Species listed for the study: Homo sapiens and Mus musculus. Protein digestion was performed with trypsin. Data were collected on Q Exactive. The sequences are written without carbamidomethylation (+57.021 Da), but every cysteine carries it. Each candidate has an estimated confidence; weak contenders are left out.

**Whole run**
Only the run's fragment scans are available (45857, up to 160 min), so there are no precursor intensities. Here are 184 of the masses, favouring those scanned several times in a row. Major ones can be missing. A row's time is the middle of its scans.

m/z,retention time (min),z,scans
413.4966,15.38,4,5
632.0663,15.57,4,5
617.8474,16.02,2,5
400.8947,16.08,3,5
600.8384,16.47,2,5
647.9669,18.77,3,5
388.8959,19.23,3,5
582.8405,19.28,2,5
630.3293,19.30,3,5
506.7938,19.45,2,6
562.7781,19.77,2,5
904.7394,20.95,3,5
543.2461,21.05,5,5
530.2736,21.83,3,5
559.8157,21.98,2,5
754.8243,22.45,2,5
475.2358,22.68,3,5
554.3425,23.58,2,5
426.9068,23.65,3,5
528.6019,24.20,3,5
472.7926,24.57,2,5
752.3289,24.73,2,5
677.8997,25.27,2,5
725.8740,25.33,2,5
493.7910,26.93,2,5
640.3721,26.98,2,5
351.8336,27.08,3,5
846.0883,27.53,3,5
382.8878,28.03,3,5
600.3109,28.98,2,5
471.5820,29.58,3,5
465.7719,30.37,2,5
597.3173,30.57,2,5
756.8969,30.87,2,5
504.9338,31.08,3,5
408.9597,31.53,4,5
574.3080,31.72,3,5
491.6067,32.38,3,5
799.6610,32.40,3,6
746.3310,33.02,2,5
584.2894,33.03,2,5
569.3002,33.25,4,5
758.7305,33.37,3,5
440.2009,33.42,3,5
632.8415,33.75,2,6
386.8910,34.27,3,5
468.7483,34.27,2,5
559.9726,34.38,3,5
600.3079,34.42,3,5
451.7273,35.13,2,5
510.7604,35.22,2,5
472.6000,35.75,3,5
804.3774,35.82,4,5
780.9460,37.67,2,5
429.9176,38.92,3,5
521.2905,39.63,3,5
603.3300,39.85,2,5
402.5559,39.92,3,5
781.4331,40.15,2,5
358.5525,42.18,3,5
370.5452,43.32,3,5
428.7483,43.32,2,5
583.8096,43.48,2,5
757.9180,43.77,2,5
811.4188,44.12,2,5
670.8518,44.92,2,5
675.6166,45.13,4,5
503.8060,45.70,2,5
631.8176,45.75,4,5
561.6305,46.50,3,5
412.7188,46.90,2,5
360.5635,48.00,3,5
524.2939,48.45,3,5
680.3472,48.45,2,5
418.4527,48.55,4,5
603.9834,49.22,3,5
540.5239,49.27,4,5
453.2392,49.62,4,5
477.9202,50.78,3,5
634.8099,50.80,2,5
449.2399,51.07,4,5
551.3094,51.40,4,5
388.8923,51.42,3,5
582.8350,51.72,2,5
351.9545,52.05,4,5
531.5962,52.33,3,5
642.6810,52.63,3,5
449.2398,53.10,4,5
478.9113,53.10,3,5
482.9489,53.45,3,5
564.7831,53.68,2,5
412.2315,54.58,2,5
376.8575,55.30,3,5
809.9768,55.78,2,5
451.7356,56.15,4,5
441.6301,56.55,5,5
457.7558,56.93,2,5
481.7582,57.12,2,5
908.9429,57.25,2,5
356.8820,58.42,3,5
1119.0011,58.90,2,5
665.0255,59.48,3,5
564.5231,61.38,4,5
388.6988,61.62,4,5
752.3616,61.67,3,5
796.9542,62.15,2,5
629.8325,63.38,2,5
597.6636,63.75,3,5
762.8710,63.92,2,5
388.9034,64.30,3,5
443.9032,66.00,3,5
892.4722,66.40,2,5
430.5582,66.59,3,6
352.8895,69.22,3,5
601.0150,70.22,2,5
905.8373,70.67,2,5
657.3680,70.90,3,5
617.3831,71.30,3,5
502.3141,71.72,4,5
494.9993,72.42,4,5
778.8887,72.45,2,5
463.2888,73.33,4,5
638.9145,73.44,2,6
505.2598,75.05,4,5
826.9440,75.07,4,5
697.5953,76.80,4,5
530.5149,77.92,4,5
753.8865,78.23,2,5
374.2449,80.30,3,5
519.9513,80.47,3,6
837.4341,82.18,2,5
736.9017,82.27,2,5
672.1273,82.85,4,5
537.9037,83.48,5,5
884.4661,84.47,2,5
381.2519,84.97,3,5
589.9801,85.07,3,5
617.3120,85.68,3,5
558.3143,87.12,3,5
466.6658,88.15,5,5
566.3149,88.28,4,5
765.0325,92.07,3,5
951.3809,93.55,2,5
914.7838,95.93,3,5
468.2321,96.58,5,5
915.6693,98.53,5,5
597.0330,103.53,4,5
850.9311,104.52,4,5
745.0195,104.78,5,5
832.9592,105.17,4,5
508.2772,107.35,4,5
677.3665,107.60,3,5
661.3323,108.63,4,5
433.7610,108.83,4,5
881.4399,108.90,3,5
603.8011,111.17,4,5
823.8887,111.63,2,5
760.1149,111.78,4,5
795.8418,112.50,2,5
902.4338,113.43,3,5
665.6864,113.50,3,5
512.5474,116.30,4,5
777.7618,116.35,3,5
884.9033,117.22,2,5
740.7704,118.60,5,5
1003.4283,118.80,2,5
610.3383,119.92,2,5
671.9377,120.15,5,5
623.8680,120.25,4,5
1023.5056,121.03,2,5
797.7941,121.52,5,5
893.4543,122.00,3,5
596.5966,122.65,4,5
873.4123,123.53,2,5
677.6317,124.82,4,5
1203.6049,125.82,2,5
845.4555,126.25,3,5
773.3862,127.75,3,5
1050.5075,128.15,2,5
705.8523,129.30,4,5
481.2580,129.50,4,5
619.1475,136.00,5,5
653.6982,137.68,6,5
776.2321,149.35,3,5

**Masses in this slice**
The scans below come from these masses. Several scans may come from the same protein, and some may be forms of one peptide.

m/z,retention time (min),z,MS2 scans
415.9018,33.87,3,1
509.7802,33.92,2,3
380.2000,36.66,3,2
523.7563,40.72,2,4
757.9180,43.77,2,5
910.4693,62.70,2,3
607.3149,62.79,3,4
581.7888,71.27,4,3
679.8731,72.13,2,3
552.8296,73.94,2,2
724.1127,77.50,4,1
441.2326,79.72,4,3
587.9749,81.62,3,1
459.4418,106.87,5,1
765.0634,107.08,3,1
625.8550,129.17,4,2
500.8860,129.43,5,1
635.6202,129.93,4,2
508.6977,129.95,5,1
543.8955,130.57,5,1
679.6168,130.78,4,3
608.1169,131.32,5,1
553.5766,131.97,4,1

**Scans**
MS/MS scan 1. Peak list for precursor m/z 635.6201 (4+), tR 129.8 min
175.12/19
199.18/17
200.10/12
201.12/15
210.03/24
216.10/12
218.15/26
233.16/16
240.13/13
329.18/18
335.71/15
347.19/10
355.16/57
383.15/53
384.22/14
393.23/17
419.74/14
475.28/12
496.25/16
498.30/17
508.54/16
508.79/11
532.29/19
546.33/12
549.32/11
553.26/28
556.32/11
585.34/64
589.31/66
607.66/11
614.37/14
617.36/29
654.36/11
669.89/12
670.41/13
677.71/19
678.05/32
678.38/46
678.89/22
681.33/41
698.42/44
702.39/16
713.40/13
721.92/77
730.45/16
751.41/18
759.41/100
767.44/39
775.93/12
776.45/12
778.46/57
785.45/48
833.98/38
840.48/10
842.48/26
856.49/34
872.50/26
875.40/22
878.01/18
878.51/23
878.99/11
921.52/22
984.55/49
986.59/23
Peak labels:
- 218.15: y_2 +AK
- 347.19: y_3 +E
- 475.28: y_4 +K
- 546.33: y_5 +A
- 617.36: y_6 +A
- 730.45: y_7 +L
- 986.59: y_9 +KQ
- 614.37: y_11^2 +LQ
- 721.92: y_13^2 +SQ
- 778.46: y_14^2 +L
- 842.48: y_15^2 +Q
- 878.01: y_16^2 +A
- 921.52: y_17^2 +S
- 498.30: b_4
- 585.34: b_5 +S
- 698.42: b_6 +L
- 785.45: b_7 +S
- 393.23: b_7^2
- 856.49: b_8 +A
- 984.55: b_9 +Q
- 549.32: b_10^2 +L
- 713.40: b_13^2 +SQL
- 201.12: y_2-17
- 329.18: y_3-18
- 669.89: y_12-17^2
- 833.98: y_15-17^2
- 767.44: b_7-18
- 384.22: b_7-18^2
- 419.74: b_8-18^2
- 200.10: AQ internal
- 216.10: SQ internal
- 878.51: y_16^2 isotope
Possible identities:
#1 IRIDSLSAQLSQLQKQLAAKEAK: 0.99

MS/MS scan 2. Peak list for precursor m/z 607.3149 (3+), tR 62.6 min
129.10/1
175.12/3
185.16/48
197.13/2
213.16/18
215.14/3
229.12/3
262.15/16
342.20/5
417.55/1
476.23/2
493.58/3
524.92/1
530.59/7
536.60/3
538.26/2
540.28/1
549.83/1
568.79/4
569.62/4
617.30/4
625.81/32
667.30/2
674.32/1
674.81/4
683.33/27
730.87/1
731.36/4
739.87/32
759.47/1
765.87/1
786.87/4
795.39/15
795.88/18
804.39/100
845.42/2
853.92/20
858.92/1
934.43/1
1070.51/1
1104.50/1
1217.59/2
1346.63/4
Peak labels:
- 175.12: y_1 +R
- 262.15: y_2 +S
- 538.26: y_4 +FE
- 667.30: y_5 +E
- 476.23: y_7^2 +QR
- 540.28: y_8^2 +K
- 568.79: y_9^2 +G
- 625.81: y_10^2 +N
- 683.33: y_11^2 +D
- 739.87: y_12^2 +I
- 493.58: y_12^3
- 804.39: y_13^2 +E
- 536.60: y_13^3
- 853.92: y_14^2 +V
- 569.62: y_14^3
- 213.16: b_2 +LV
- 342.20: b_3 +E
- 934.43: y_7-17
- 617.30: y_10-17^2
- 674.32: y_11-18^2
- 674.81: y_11-17^2
- 730.87: y_12-18^2
- 731.36: y_12-17^2
- 795.39: y_13-18^2
- 795.88: y_13-17^2
- 845.42: y_14-17^2
- 185.16: a_2
- 229.12: VE internal
Possible identities:
#1 LVEIDNGKQREFESR: 0.99

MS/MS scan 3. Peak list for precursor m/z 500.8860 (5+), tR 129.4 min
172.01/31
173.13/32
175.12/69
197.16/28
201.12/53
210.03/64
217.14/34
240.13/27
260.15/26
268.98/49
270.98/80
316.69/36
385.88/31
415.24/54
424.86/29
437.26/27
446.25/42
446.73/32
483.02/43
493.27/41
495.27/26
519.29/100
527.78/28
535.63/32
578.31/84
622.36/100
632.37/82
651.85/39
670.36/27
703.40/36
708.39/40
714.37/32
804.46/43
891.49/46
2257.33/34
Peak labels:
- 175.12: y_1 +R
- 519.29: y_4 +SEK
- 260.15: y_4^2
- 632.37: y_5 +L
- 316.69: y_5^2
- 703.40: y_6 +A
- 804.46: y_7 +T
- 891.49: y_8 +S
- 446.25: y_8^2
- 535.63: y_15^3
Possible identities:
#1 LKDLEALLNSKEAALSTALSEKR: 0.90

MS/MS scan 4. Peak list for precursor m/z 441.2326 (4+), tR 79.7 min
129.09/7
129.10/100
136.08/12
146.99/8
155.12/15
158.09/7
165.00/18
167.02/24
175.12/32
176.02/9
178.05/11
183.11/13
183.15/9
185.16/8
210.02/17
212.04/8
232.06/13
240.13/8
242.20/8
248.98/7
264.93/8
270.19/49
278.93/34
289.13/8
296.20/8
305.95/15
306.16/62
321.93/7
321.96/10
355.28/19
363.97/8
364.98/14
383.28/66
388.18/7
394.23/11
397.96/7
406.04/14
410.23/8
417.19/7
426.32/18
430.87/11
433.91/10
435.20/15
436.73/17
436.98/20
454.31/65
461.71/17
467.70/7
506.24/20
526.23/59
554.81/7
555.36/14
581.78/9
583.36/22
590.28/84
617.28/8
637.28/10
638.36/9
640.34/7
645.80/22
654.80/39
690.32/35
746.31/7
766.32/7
Peak labels:
- 175.12: y_1 +R
- 306.16: y_2 +M
- 435.20: y_3 +E
- 506.24: y_4 +A
- 637.28: y_5 +M
- 766.32: y_6 +E
- 461.71: y_7^2 +R
- 526.23: y_8^2 +E
- 590.28: y_9^2 +K
- 654.80: y_10^2 +E
- 690.32: y_11^2 +A
- 270.19: b_2 +RL
- 383.28: b_3 +L
- 454.31: b_4 +A
- 583.36: b_5 +E
- 158.09: y_1-17
- 289.13: y_2-17
- 417.19: y_3-18
- 645.80: y_10-18^2
- 242.20: a_2
- 355.28: a_3
- 426.32: a_4
- 555.36: a_5
- 436.73: precursor-18^4
- 436.98: precursor-18^4 isotope
Possible identities:
#1 RLLAEKEREMAEMR: 0.99

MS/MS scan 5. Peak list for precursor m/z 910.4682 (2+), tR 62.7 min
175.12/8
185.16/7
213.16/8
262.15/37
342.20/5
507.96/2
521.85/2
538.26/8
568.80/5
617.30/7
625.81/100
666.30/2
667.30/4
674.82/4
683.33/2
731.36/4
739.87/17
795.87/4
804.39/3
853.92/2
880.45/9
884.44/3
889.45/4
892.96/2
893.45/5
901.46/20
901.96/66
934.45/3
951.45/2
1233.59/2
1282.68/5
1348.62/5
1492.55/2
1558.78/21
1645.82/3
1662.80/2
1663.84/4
Same neutral mass as scan 2, in a different charge state and at about the same time. Shared peaks include scan 2's y_4, y_5, y_9^2, y_10^2, y_11^2, y_12^2, y_13^2 and y_14^2.
Peak labels:
- 175.12: y_1 +R
- 262.15: y_2 +S
- 538.26: y_4 +FE
- 667.30: y_5 +E
- 568.80: y_9^2
- 625.81: y_10^2 +N
- 683.33: y_11^2 +D
- 739.87: y_12^2 +I
- 804.39: y_13^2 +E
- 853.92: y_14^2 +V
- 213.16: b_2 +LV
- 342.20: b_3 +E
- 1282.68: b_11
- 1558.78: b_13 +FE
- 1645.82: b_14 +S
- 934.45: y_7-17
- 1233.59: y_10-17
- 617.30: y_10-17^2
- 1348.62: y_11-17
- 674.82: y_11-17^2
- 731.36: y_12-17^2
- 795.87: y_13-17^2
- 185.16: a_2
- 901.46: precursor-18^2
- 901.96: precursor-17^2
Possible identities:
#1 LVEIDNGKQREFESR: 0.99

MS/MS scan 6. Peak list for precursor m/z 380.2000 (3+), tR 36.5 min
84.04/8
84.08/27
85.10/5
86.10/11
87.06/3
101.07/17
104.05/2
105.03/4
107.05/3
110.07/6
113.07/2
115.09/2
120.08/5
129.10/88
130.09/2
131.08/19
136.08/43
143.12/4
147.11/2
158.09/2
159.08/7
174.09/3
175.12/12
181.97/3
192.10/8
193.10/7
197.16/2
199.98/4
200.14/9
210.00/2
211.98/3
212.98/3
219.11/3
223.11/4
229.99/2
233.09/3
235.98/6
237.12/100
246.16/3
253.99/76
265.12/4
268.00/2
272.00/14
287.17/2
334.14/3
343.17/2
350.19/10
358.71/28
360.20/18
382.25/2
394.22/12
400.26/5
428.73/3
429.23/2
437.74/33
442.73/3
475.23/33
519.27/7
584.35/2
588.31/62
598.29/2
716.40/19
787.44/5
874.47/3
Peak labels:
- 175.12: y_1 +R
- 246.16: y_2 +A
- 360.20: y_3 +N
- 475.23: y_4 +D
- 588.31: y_5 +L
- 716.40: y_6 +K
- 358.71: y_6^2
- 787.44: y_7 +A
- 394.22: y_7^2
- 874.47: y_8 +S
- 437.74: y_8^2
- 519.27: y_9^2 +Y
- 265.12: b_2 +TY
- 158.09: y_1-17
- 343.17: y_3-17
- 350.19: y_6-17^2
- 428.73: y_8-18^2
- 429.23: y_8-17^2
- 334.14: b_3-18
- 237.12: a_2
- 131.08: SA-28 internal
- 159.08: SA internal
- 200.14: AK internal
- 287.17: SAK internal
- 400.26: SAKL internal
- 84.08: imm. K-17
- 86.10: imm. L/I
- 87.06: imm. N
- 136.08: imm. Y
Possible identities:
#1 TYSAKLDNAR: 0.99

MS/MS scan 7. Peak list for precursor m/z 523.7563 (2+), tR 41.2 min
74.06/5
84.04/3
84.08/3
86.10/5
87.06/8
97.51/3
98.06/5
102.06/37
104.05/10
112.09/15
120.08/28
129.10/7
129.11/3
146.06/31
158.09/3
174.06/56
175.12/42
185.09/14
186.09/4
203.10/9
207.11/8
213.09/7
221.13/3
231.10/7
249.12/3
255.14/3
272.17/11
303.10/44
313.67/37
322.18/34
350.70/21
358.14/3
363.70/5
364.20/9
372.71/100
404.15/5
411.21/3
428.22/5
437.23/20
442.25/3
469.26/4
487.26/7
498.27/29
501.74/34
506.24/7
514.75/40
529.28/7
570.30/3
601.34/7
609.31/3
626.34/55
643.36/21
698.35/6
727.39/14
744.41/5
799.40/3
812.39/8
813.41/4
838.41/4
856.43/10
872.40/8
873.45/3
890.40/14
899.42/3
Peak labels:
- 175.12: y_1 +R
- 643.36: y_5
- 322.18: y_5^2
- 744.41: y_6 +T
- 372.71: y_6^2
- 873.45: y_7 +E
- 437.23: y_7^2
- 174.06: b_1 +[Acetyl]-M
- 303.10: b_2 +E
- 404.15: b_3 +T
- 872.40: b_7
- 158.09: y_1-17
- 442.25: y_3-17
- 529.28: y_4-17
- 626.34: y_5-17
- 313.67: y_5-17^2
- 727.39: y_6-17
- 363.70: y_6-18^2
- 364.20: y_6-17^2
- 856.43: y_7-17
- 428.22: y_7-18^2
- 146.06: a_1
- 514.75: precursor-18^2
- 185.09: PS internal
- 203.10: ET-28 internal
- 213.09: ET-18 internal
- 231.10: ET internal
- 74.06: imm. T
- 84.04: imm. E-18
- 102.06: imm. E
- 104.05: imm. M
- 112.09: imm. R-17
- 129.11: imm. R
Possible identities:
#1 [Acetyl]-METPSQRR: 0.99

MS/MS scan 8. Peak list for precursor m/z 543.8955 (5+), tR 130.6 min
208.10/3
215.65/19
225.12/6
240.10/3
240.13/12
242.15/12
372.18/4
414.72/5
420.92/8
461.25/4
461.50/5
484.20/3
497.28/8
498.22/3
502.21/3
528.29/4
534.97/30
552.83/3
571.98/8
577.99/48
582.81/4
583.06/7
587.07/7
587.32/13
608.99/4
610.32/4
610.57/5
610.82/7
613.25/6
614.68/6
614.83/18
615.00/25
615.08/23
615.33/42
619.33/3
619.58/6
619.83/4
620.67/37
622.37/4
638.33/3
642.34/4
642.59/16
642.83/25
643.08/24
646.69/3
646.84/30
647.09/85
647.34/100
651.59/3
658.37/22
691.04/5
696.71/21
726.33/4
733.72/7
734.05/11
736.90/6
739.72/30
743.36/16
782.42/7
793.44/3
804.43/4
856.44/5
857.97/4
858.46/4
Peak labels:
- 215.65: y_3^2 +RVR
- 552.83: y_9^2
- 420.92: y_10^3 +R
- 497.28: y_12^3 +ND
- 534.97: y_13^3 +L
- 577.99: y_14^3 +E
- 620.67: y_15^3 +Q
- 658.37: y_16^3 +L
- 696.71: y_17^3 +D
- 739.72: y_18^3 +E
- 782.42: y_19^3 +K
- 242.15: b_2 +LQ
- 743.36: b_6
- 372.18: b_6^2
- 856.44: b_7 +L
- 528.29: y_4-17
- 804.43: y_6-17
- 622.37: y_10-17^2
- 736.90: y_12-17^2
- 793.44: y_13-17^2
- 857.97: y_14-17^2
- 225.12: b_2-17
- 610.32: b_5-18
- 726.33: b_6-17
- 502.21: EKED internal
Possible identities:
#1 LQEKEDLQELNDRLAVYIDRVR: 0.99

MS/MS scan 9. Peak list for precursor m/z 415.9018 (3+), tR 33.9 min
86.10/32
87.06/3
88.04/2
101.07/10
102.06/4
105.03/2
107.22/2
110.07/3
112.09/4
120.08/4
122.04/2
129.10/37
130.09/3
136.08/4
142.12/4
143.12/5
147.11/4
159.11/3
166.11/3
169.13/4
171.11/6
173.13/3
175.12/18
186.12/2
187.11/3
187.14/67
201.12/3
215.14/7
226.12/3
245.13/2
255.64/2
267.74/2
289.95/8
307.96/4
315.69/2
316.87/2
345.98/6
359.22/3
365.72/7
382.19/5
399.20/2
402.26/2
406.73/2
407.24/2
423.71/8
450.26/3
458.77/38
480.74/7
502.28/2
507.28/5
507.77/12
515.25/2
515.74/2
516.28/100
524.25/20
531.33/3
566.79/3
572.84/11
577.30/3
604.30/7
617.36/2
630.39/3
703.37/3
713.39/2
Peak labels:
- 175.12: y_1 +R
- 402.26: y_3 +RA
- 365.72: y_6^2 +AKE
- 458.77: y_8^2 +SV
- 516.28: y_9^2 +D
- 215.14: b_2 +TL
- 450.26: y_8-17^2
- 507.28: y_9-18^2
- 507.77: y_9-17^2
- 187.14: a_2
- 143.12: VA-28 internal
- 159.11: SV-28 internal
- 171.11: VA internal
- 187.11: SV internal
- 86.10: imm. L/I
- 88.04: imm. D
- 102.06: imm. E
- 112.09: imm. R-17
Possible identities:
#1 TLDSVAKERAR: 0.98

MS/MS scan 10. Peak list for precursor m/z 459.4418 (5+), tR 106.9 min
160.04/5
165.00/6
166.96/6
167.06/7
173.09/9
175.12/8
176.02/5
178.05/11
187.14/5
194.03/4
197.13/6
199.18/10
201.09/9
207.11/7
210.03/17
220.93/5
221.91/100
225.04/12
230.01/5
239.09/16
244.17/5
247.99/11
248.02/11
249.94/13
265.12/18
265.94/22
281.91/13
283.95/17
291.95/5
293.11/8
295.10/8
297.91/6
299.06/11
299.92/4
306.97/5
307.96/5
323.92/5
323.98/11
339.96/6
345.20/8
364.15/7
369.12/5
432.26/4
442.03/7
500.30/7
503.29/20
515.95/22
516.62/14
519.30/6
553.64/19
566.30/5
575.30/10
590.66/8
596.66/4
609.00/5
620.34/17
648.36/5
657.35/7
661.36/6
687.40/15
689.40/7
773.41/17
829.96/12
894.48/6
Peak labels:
- 175.12: y_1 +R
- 432.26: y_3 +KE
- 503.29: y_4 +A
- 689.40: y_6 +SV
- 345.20: y_6^2
- 687.40: y_12^2
- 773.41: y_14^2 +GD
- 515.95: y_14^3
- 829.96: y_15^2 +L
- 553.64: y_15^3
- 894.48: y_16^2 +E
- 596.66: y_16^3
- 620.34: y_17^3 +A
- 364.15: AYE internal
Possible identities:
#1 AAYEAELGDARKTLDSVAKER: 0.90

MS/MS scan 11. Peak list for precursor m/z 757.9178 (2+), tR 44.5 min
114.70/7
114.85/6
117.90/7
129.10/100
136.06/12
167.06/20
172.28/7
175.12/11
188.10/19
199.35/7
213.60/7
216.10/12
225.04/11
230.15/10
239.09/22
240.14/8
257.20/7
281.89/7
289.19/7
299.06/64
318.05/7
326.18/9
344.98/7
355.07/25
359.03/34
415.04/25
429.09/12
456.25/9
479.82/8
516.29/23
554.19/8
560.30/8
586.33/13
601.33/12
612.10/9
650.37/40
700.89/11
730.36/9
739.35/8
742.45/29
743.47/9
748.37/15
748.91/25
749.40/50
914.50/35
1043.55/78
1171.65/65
Peak labels:
- 175.12: y_1 +R
- 516.29: y_5
- 742.45: y_7 +LI
- 914.50: y_9 +GD
- 1043.55: y_10 +E
- 1171.65: y_11 +K
- 586.33: y_11^2
- 650.37: y_12^2 +K
- 700.89: y_13^2 +T
- 216.10: b_2 +NT
- 601.33: b_5 +KKE
- 326.18: b_3-18
- 188.10: a_2
- 748.91: precursor-18^2
- 749.40: precursor-17^2
- 230.15: TK internal
- 257.20: KK internal
Possible identities:
#1 NTKKEGDLIAAQAR: 0.50
#2 NTKKEGDLLAAQAR: 0.50
The sequence fits with Ile and with Leu.

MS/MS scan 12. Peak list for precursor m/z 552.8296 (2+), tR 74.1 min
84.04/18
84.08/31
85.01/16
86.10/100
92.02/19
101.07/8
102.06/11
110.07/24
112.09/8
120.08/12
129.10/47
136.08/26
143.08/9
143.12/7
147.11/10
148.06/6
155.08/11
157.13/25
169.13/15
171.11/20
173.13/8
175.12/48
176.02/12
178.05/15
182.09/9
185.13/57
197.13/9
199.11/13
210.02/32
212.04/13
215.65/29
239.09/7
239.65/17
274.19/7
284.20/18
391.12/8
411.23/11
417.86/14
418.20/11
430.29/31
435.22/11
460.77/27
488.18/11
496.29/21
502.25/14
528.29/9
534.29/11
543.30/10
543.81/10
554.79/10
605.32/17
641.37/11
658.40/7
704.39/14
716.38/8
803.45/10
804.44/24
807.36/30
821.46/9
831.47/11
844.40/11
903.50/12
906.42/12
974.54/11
Peak labels:
- 175.12: y_1 +R
- 274.19: y_2 +V
- 430.29: y_3 +R
- 658.40: y_5 +ID
- 821.46: y_6 +Y
- 411.23: y_6^2
- 460.77: y_7^2 +V
- 496.29: y_8^2 +A
- 185.13: b_2 +LA
- 284.20: b_3 +V
- 831.47: b_7
- 528.29: y_4-17
- 641.37: y_5-17
- 803.45: y_6-18
- 804.44: y_6-17
- 903.50: y_7-17
- 974.54: y_8-17
- 157.13: a_2
- 143.12: AV-28 internal
- 171.11: AV internal
- 86.10: imm. L/I
- 112.09: imm. R-17
- 136.08: imm. Y
Possible identities:
#1 LAVYIDRVR: 0.99

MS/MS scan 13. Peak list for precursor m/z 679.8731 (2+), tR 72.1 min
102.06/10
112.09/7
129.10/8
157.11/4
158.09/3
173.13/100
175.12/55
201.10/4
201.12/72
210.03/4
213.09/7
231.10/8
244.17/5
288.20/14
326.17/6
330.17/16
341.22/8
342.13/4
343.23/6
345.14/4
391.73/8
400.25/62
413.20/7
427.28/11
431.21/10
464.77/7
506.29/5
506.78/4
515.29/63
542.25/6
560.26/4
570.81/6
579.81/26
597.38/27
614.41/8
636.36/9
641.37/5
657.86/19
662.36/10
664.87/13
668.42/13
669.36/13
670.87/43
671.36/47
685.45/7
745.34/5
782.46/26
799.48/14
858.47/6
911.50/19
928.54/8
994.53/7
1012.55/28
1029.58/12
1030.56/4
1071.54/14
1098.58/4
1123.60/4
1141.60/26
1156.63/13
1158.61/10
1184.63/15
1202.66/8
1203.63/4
Peak labels:
- 175.12: y_1 +R
- 288.20: y_2 +L
- 614.41: y_5 +GLR
- 685.45: y_6 +A
- 343.23: y_6^2
- 799.48: y_7 +N
- 400.25: y_7^2
- 928.54: y_8 +E
- 464.77: y_8^2
- 1029.58: y_9 +T
- 515.29: y_9^2
- 1158.61: y_10 +E
- 579.81: y_10^2
- 636.36: y_11^2 +L
- 201.12: b_2 +SL
- 330.17: b_3 +E
- 431.21: b_4 +T
- 560.26: b_5 +E
- 745.34: b_7 +NA
- 1071.54: b_10 +GLR
- 1184.63: b_11 +L
- 157.11: y_1-18
- 158.09: y_1-17
- 427.28: y_3-17
- 597.38: y_5-17
- 668.42: y_6-17
- 782.46: y_7-17
- 391.73: y_7-17^2
- 911.50: y_8-17
- 1012.55: y_9-17
- 506.29: y_9-18^2
- 506.78: y_9-17^2
- 1141.60: y_10-17
- 570.81: y_10-18^2
- 413.20: b_4-18
- 542.25: b_5-18
- 173.13: a_2
- 1156.63: a_11
- 670.87: precursor-18^2
- 671.36: precursor-17^2
- 213.09: ET-18 internal
- 231.10: ET internal
- 345.14: TEN internal
- 102.06: imm. E
- 112.09: imm. R-17
Possible identities:
#1 SLETENAGLRLR: 0.99

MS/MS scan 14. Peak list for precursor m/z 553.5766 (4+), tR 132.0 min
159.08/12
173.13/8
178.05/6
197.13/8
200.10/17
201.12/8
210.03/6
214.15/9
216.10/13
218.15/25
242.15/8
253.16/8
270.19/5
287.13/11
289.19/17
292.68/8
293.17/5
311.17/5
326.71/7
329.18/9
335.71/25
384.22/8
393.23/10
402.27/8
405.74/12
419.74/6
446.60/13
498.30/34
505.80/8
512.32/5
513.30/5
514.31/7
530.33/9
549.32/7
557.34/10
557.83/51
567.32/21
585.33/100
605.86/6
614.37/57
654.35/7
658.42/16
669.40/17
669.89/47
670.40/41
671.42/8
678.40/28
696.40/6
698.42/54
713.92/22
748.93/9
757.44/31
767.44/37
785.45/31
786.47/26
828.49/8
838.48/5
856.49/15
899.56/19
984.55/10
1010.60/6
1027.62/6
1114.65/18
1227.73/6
Against scan 1, the neutral mass is about 328.17 Da lighter. Recurring here: that scan's b_5, b_6, b_7, b_7^2, b_8, b_9, b_10^2 and y_2. Moved by the same mass, divided by the ion's charge: scan 1's y_6 to 289.19 (y_3 here), y_7 to 402.27 (y_4 here), y_9 to 658.42 (y_6 here), y_13^2 to 557.83 (y_10^2 here), y_14^2 to 614.37 (y_11^2 here).
Peak labels:
- 218.15: y_2 +AK
- 289.19: y_3 +A
- 402.27: y_4 +L
- 530.33: y_5 +Q
- 658.42: y_6 +K
- 899.56: y_8 +LQ
- 1027.62: y_9 +Q
- 514.31: y_9^2
- 1114.65: y_10 +S
- 557.83: y_10^2
- 1227.73: y_11 +L
- 614.37: y_11^2
- 678.40: y_12^2 +Q
- 713.92: y_13^2 +A
- 757.44: y_14^2 +S
- 270.19: b_2 +IR
- 498.30: b_4 +ID
- 585.33: b_5 +S
- 293.17: b_5^2
- 698.42: b_6 +L
- 785.45: b_7 +S
- 393.23: b_7^2
- 856.49: b_8 +A
- 984.55: b_9 +Q
- 549.32: b_10^2 +L
- 201.12: y_2-17
- 513.30: y_5-17
- 1010.60: y_9-17
- 505.80: y_9-17^2
- 605.86: y_11-17^2
- 669.40: y_12-18^2
- 669.89: y_12-17^2
- 748.93: y_14-17^2
- 253.16: b_2-17
- 567.32: b_5-18
- 767.44: b_7-18
- 384.22: b_7-18^2
- 838.48: b_8-18
- 419.74: b_8-18^2
- 557.34: a_5
- 828.49: a_8
- 159.08: SA internal
- 200.10: AQ internal
- 214.15: QL-28 internal
- 216.10: SQ internal
- 242.15: QL internal
- 287.13: SAQ internal
- 311.17: QLS-18 internal
- 329.18: QLS internal
Possible identities:
#1 IRIDSLSAQLSQLQKQLAAK: 0.99

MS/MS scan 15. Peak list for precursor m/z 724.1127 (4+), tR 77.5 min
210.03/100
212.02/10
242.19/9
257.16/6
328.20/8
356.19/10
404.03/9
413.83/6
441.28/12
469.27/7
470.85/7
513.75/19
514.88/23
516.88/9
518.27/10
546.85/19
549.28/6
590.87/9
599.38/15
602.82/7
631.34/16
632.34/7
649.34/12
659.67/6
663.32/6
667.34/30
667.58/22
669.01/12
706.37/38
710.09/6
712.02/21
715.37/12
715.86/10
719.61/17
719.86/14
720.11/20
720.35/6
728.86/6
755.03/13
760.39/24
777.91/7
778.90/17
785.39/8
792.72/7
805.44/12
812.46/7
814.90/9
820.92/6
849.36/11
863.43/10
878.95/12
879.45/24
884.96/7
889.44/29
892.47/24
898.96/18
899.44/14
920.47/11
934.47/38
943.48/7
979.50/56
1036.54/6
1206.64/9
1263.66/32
Peak labels:
- 518.27: y_4
- 631.34: y_5 +L
- 760.39: y_6 +E
- 889.44: y_7 +E
- 513.75: y_8^2 +H
- 549.28: y_9^2 +A
- 785.39: b_7
- 728.86: b_13^2
- 863.43: b_16^2 +LVG
- 898.96: b_17^2 +A
- 934.47: b_18^2 +A
- 669.01: b_19^3 +H
- 712.02: b_20^3 +E
- 755.03: b_21^3 +E
- 792.72: b_22^3 +L
- 663.32: b_12-17^2
- 720.35: b_13-17^2
- 719.61: precursor-18^4
- 719.86: precursor-17^4
- 720.11: precursor-17^4 isotope
Possible identities:
#1 LDNARQSAERNSNLVGAAHEELQQSR: 0.90

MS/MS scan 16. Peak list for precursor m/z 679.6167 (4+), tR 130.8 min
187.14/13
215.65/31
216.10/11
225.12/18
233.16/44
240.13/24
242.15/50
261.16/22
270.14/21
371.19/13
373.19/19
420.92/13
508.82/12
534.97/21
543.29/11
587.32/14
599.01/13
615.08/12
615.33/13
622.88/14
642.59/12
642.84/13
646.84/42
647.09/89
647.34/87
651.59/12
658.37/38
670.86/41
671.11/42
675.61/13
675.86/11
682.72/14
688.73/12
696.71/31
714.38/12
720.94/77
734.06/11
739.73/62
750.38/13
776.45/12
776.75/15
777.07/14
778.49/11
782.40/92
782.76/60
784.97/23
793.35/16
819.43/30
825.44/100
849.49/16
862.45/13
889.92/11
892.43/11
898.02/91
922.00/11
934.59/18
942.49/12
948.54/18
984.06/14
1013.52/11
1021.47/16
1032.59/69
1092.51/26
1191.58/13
Same neutral mass as scan 8, at another charge and at about the same time. Shared peaks include that scan's b_2, y_3^2, y_10^3, y_13^3, y_16^3, y_17^3 and y_18^3.
Peak labels:
- 215.65: y_3^2 +RVR
- 420.92: y_10^3
- 534.97: y_13^3 +LND
- 658.37: y_16^3 +LQE
- 696.71: y_17^3 +D
- 739.73: y_18^3 +E
- 825.44: y_20^3 +EK
- 242.15: b_2 +LQ
- 371.19: b_3 +E
- 922.00: y_15-17^2
- 225.12: b_2-17
Possible identities:
#1 LQEKEDLQELNDRLAVYIDRVR: 0.90
Likely co-fragmented peptide: FLSQPFQVAEVFTGHM[Oxidation]GK [z=3] - b_2 261.16, y_8 892.43, y_9 1021.47, y_10 1092.51, y_11 1191.58

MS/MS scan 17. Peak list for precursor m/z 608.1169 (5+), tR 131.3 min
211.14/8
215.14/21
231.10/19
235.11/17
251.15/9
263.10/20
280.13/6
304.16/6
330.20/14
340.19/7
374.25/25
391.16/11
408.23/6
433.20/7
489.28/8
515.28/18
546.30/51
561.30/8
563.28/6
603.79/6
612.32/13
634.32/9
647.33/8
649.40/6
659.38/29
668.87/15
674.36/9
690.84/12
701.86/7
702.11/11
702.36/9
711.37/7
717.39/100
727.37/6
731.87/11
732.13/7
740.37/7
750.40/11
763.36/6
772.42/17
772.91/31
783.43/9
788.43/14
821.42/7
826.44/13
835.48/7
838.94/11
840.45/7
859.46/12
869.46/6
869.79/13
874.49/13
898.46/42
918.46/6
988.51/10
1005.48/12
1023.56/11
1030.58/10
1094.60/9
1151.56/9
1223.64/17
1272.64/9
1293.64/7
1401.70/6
Peak labels:
- 374.25: y_3 +ARK
- 489.28: y_4 +D
- 546.30: y_5 +G
- 659.38: y_6 +L
- 330.20: y_6^2
- 788.43: y_7 +E
- 859.46: y_8 +A
- 988.51: y_9 +E
- 1151.56: y_10 +Y
- 1293.64: y_12 +AA
- 647.33: y_12^2
- 711.37: y_13^2 +K
- 750.40: y_21^3
- 783.43: y_22^3 +V
- 826.44: y_23^3 +E
- 869.46: y_24^3 +E
- 898.46: y_25^3 +S
- 215.14: b_2 +IT
- 231.10: TE internal
- 235.11: AY internal
- 869.79: y_24^3 isotope
Possible identities:
#1 ITESEEVVSREVSGIKAAYEAELGDARK: 0.99
Likely co-fragmented peptide: FDQPLEASTWLKNFK [z=3] - b_2 263.10, b_3 391.16, y_3 408.23, y_5 649.40, y_6 835.48, y_8 1023.56, y_9 1094.60, y_10 1223.64

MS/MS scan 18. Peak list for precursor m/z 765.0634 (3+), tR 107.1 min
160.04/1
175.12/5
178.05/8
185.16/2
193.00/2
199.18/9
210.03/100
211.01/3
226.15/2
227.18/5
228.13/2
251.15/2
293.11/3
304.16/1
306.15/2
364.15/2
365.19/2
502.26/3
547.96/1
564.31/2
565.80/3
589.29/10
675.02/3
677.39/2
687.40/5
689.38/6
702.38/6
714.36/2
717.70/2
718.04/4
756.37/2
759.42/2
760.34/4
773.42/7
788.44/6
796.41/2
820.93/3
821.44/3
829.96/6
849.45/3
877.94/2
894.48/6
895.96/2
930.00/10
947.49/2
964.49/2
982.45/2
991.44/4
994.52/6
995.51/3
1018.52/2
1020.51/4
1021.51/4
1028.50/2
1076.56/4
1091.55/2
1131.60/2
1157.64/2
Same neutral mass as scan 10, at another charge and at about the same time. Shared peaks include scan 10's y_1, y_6, y_12^2, y_14^2, y_15^2 and y_16^2.
Peak labels:
- 175.12: y_1 +R
- 304.16: y_2 +E
- 689.38: y_6
- 687.40: y_12^2
- 773.42: y_14^2 +GD
- 829.96: y_15^2 +L
- 894.48: y_16^2 +E
- 930.00: y_17^2 +A
- 994.52: y_18^2 +E
- 306.15: b_3 +AAY
- 991.44: b_10
- 895.96: b_17^2
- 995.51: b_19^2 +AK
- 821.44: y_15-17^2
- 364.15: AYE internal
Possible identities:
#1 AAYEAELGDARKTLDSVAKER: 0.99

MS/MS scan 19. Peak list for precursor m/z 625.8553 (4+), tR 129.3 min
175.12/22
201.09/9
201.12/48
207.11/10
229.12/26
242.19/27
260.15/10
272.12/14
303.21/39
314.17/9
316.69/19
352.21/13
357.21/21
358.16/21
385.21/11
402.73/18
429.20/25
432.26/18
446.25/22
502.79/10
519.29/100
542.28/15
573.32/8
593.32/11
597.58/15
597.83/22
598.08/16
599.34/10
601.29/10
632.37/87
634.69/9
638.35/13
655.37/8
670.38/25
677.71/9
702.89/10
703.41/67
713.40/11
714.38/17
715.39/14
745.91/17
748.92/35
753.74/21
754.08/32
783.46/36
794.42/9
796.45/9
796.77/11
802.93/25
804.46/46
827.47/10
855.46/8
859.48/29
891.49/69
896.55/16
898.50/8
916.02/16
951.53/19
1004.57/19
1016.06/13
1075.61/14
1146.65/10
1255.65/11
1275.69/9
Same neutral mass as scan 3, in a different charge state and at about the same time. The peaks in common include that scan's y_4, y_4^2, y_5, y_5^2, y_6, y_7, y_8 and y_8^2.
Peak labels:
- 175.12: y_1 +R
- 303.21: y_2 +K
- 432.26: y_3 +E
- 519.29: y_4 +S
- 260.15: y_4^2
- 632.37: y_5 +L
- 316.69: y_5^2
- 703.41: y_6 +A
- 352.21: y_6^2
- 804.46: y_7 +T
- 402.73: y_7^2
- 891.49: y_8 +S
- 446.25: y_8^2
- 1004.57: y_9 +L
- 502.79: y_9^2
- 1075.61: y_10 +A
- 1146.65: y_11 +A
- 1275.69: y_12 +E
- 638.35: y_12^2
- 745.91: y_14^2 +SK
- 802.93: y_15^2 +N
- 859.48: y_16^2 +L
- 573.32: y_16^3
- 916.02: y_17^2 +L
- 951.53: y_18^2 +A
- 634.69: y_18^3
- 1016.06: y_19^2 +E
- 677.71: y_19^3
- 715.39: y_20^3 +L
- 753.74: y_21^3 +D
- 597.58: y_22^4 +K
- 242.19: b_2 +LK
- 357.21: b_3 +D
- 599.34: b_5 +LE
- 670.38: b_6 +A
- 783.46: b_7 +L
- 896.55: b_8 +L
- 713.40: b_13^2
- 748.92: b_14^2 +A
- 794.42: y_15-17^2
- 201.09: EA internal
- 201.12: LS internal
- 229.12: DL internal
- 272.12: EAA internal
- 314.17: LEA internal
- 358.16: DLE internal
- 385.21: EAAL internal
- 429.20: DLEA internal
- 597.83: y_22^4 isotope
- 598.08: y_22^4 2nd isotope
- 754.08: y_21^3 isotope
Possible identities:
#1 LKDLEALLNSKEAALSTALSEKR: 0.99

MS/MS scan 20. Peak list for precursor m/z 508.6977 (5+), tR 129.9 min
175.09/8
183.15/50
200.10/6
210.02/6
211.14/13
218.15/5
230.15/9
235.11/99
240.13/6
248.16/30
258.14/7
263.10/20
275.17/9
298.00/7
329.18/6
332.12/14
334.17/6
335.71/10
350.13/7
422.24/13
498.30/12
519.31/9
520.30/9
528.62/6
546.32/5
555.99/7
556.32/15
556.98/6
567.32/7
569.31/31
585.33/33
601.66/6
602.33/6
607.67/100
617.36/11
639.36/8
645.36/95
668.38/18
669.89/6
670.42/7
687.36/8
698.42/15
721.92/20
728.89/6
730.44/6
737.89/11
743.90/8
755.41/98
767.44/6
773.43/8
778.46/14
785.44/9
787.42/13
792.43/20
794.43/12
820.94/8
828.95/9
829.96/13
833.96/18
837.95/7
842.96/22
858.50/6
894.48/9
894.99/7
The same neutral mass as scan 1, in a different charge state and at about the same time. Recurring here: that scan's b_6, b_7, y_2, y_5, y_6, y_7, y_13^2 and y_14^2.
Peak labels:
- 218.15: y_2 +AK
- 546.32: y_5 +AKE
- 617.36: y_6 +A
- 730.44: y_7 +L
- 858.50: y_8 +Q
- 721.92: y_13^2
- 778.46: y_14^2 +L
- 519.31: y_14^3
- 498.30: b_4
- 585.33: b_5 +S
- 698.42: b_6 +L
- 785.44: b_7 +S
- 329.18: y_3-18
- 669.89: y_12-17^2
- 567.32: b_5-18
- 767.44: b_7-18
Possible identities:
#1 IRIDSLSAQLSQLQKQLAAKEAK: 0.99

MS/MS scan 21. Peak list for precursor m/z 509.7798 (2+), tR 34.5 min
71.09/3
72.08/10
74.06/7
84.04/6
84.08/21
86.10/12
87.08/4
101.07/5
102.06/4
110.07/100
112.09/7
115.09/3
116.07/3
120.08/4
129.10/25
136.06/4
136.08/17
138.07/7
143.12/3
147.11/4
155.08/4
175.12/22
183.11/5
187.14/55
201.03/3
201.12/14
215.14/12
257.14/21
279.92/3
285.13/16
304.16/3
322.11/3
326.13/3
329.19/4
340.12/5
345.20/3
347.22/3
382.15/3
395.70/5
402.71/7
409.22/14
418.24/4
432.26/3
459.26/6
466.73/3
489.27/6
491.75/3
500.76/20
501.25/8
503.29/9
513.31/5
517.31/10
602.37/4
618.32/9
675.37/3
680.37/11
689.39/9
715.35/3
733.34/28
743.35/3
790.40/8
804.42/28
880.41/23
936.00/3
Relative to scan 9, the neutral mass is about 227.14 Da lighter. The peaks in common include that scan's b_2 and y_1. Moved by the same mass, divided by the ion's charge: scan 9's y_8^2 to 345.20 (y_6^2 here), y_9^2 to 402.71 (y_7^2 here).
Peak labels:
- 175.12: y_1 +R
- 304.16: y_2 +E
- 432.26: y_3 +K
- 503.29: y_4 +A
- 602.37: y_5 +V
- 689.39: y_6 +S
- 345.20: y_6^2
- 804.42: y_7 +D
- 402.71: y_7^2
- 459.26: y_8^2 +L
- 215.14: b_2 +TL
- 74.06: a_1
- 187.14: a_2
- 72.08: imm. V
- 84.04: imm. E-18
- 84.08: imm. K-17
- 86.10: imm. L/I
- 102.06: imm. E
- 112.09: imm. R-17
Possible identities:
#1 TLDSVAKER: 0.99
Likely co-fragmented peptide: HFDETVNR [z=2] - b_2 285.13, y_4 489.27, y_5 618.32, y_6 733.34, y_7 880.41

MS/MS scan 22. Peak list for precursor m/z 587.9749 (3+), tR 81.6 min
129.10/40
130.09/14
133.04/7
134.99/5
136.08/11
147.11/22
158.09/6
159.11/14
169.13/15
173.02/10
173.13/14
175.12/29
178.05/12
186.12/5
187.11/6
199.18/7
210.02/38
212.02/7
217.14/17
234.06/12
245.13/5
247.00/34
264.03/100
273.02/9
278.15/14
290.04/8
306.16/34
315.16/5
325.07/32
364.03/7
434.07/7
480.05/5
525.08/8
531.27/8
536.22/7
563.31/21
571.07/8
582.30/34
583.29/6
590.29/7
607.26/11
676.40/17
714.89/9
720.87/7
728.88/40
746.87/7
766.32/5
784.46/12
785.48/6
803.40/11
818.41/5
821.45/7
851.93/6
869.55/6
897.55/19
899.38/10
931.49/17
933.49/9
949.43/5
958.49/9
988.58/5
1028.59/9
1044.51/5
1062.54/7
The same neutral mass as scan 4, in a different charge state, but 2 min later. Shared peaks include scan 4's y_1, y_2, y_6 and y_9^2.
Peak labels:
- 175.12: y_1 +R
- 306.16: y_2 +M
- 766.32: y_6
- 590.29: y_9^2 +KER
- 746.87: y_12^2 +LAE
- 803.40: y_13^2 +L
- 563.31: b_9^2
- 728.88: b_12^2 +MAE
- 158.09: y_1-17
- 582.30: precursor-17^3
Possible identities:
#1 RLLAEKEREMAEMR: 0.99
Likely co-fragmented peptide: SLNVWNKDSIASNCR [z=3] - b_3 315.16, y_4 536.22, y_5 607.26, b_9 1044.51

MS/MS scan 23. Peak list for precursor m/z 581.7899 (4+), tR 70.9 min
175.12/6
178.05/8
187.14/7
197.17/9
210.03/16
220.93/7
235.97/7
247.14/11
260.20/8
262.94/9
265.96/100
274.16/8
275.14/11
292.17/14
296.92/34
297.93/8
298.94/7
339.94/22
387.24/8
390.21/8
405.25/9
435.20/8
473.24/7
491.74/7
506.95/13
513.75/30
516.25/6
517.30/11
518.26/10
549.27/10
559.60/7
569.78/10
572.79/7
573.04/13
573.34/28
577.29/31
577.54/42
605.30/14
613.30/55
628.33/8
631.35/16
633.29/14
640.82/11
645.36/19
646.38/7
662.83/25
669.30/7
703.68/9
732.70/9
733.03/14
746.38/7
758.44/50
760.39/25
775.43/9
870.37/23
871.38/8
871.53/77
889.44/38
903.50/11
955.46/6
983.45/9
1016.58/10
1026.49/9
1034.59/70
Against scan 15, this peptide measures about 569.29 Da lighter. Shared peaks include that scan's y_4, y_5, y_6, y_7, y_8^2 and y_9^2.
Peak labels:
- 175.12: y_1 +R
- 390.21: y_3 +QS
- 518.26: y_4 +Q
- 631.35: y_5 +L
- 760.39: y_6 +E
- 889.44: y_7 +E
- 1026.49: y_8 +H
- 513.75: y_8^2
- 549.27: y_9^2 +A
- 613.30: y_11^2 +GA
- 662.83: y_12^2 +V
- 703.68: y_19^3
- 732.70: y_20^3 +S
- 669.30: b_6-17
- 870.37: b_8-17
- 435.20: b_8-18^2
- 983.45: b_9-17
- 491.74: b_9-18^2
- 569.78: b_11-18^2
- 605.30: b_12-18^2
- 640.82: b_13-18^2
- 577.29: precursor-18^4
- 577.54: precursor-17^4
- 733.03: y_20^3 isotope
Possible identities:
#1 QSAERNSNLVGAAHEELQQSR: 0.99
Likely co-fragmented peptide: KYLLQEQLK [z=2] - y_2 260.20, b_2 292.17, b_3 405.25, y_4 517.30, y_5 645.36, y_6 758.44, b_6 775.43, y_7 871.53, b_7 903.50, b_8 1016.58, y_8 1034.59

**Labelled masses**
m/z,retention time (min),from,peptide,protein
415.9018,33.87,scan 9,TLDSVAKERAR,LMNA
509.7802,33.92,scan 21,TLDSVAKER,LMNA
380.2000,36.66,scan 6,TYSAKLDNAR,LMNA
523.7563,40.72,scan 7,[Acetyl]-METPSQRR,LMNA
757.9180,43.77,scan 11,NTKKEGDLIAAQAR (I or L uncertain),LMNA
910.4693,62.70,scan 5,LVEIDNGKQREFESR,LMNA
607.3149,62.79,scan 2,LVEIDNGKQREFESR,LMNA
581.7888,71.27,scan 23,QSAERNSNLVGAAHEELQQSR,LMNA
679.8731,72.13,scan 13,SLETENAGLRLR,LMNA
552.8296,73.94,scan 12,LAVYIDRVR,LMNA
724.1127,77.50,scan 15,LDNARQSAERNSNLVGAAHEELQQSR,LMNA
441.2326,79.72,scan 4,RLLAEKEREMAEMR,LMNA
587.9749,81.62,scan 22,RLLAEKEREMAEMR,LMNA
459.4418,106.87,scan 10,AAYEAELGDARKTLDSVAKER,LMNA
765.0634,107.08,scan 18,AAYEAELGDARKTLDSVAKER,LMNA
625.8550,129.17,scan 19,LKDLEALLNSKEAALSTALSEKR,LMNA
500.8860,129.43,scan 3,LKDLEALLNSKEAALSTALSEKR,LMNA
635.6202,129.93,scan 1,IRIDSLSAQLSQLQKQLAAKEAK,LMNA
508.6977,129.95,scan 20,IRIDSLSAQLSQLQKQLAAKEAK,LMNA
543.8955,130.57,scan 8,LQEKEDLQELNDRLAVYIDRVR,LMNA
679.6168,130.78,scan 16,LQEKEDLQELNDRLAVYIDRVR,LMNA
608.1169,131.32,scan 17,ITESEEVVSREVSGIKAAYEAELGDARK,LMNA
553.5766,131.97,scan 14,IRIDSLSAQLSQLQKQLAAK,LMNA

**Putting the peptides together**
- Scans 1, 2, 3, 4, 5, 6, 7, 8, 9, 10, 11, 12, 13, 14, 15, 16, 17, 18, 19, 20, 21, 22 and 23: 17 peptides of Prelamin-A/C (LMNA, P02545). These scans cover residues 1-8, 29-101, 120-156, 226-240, 266-319 and 336-349 of its 664 residues.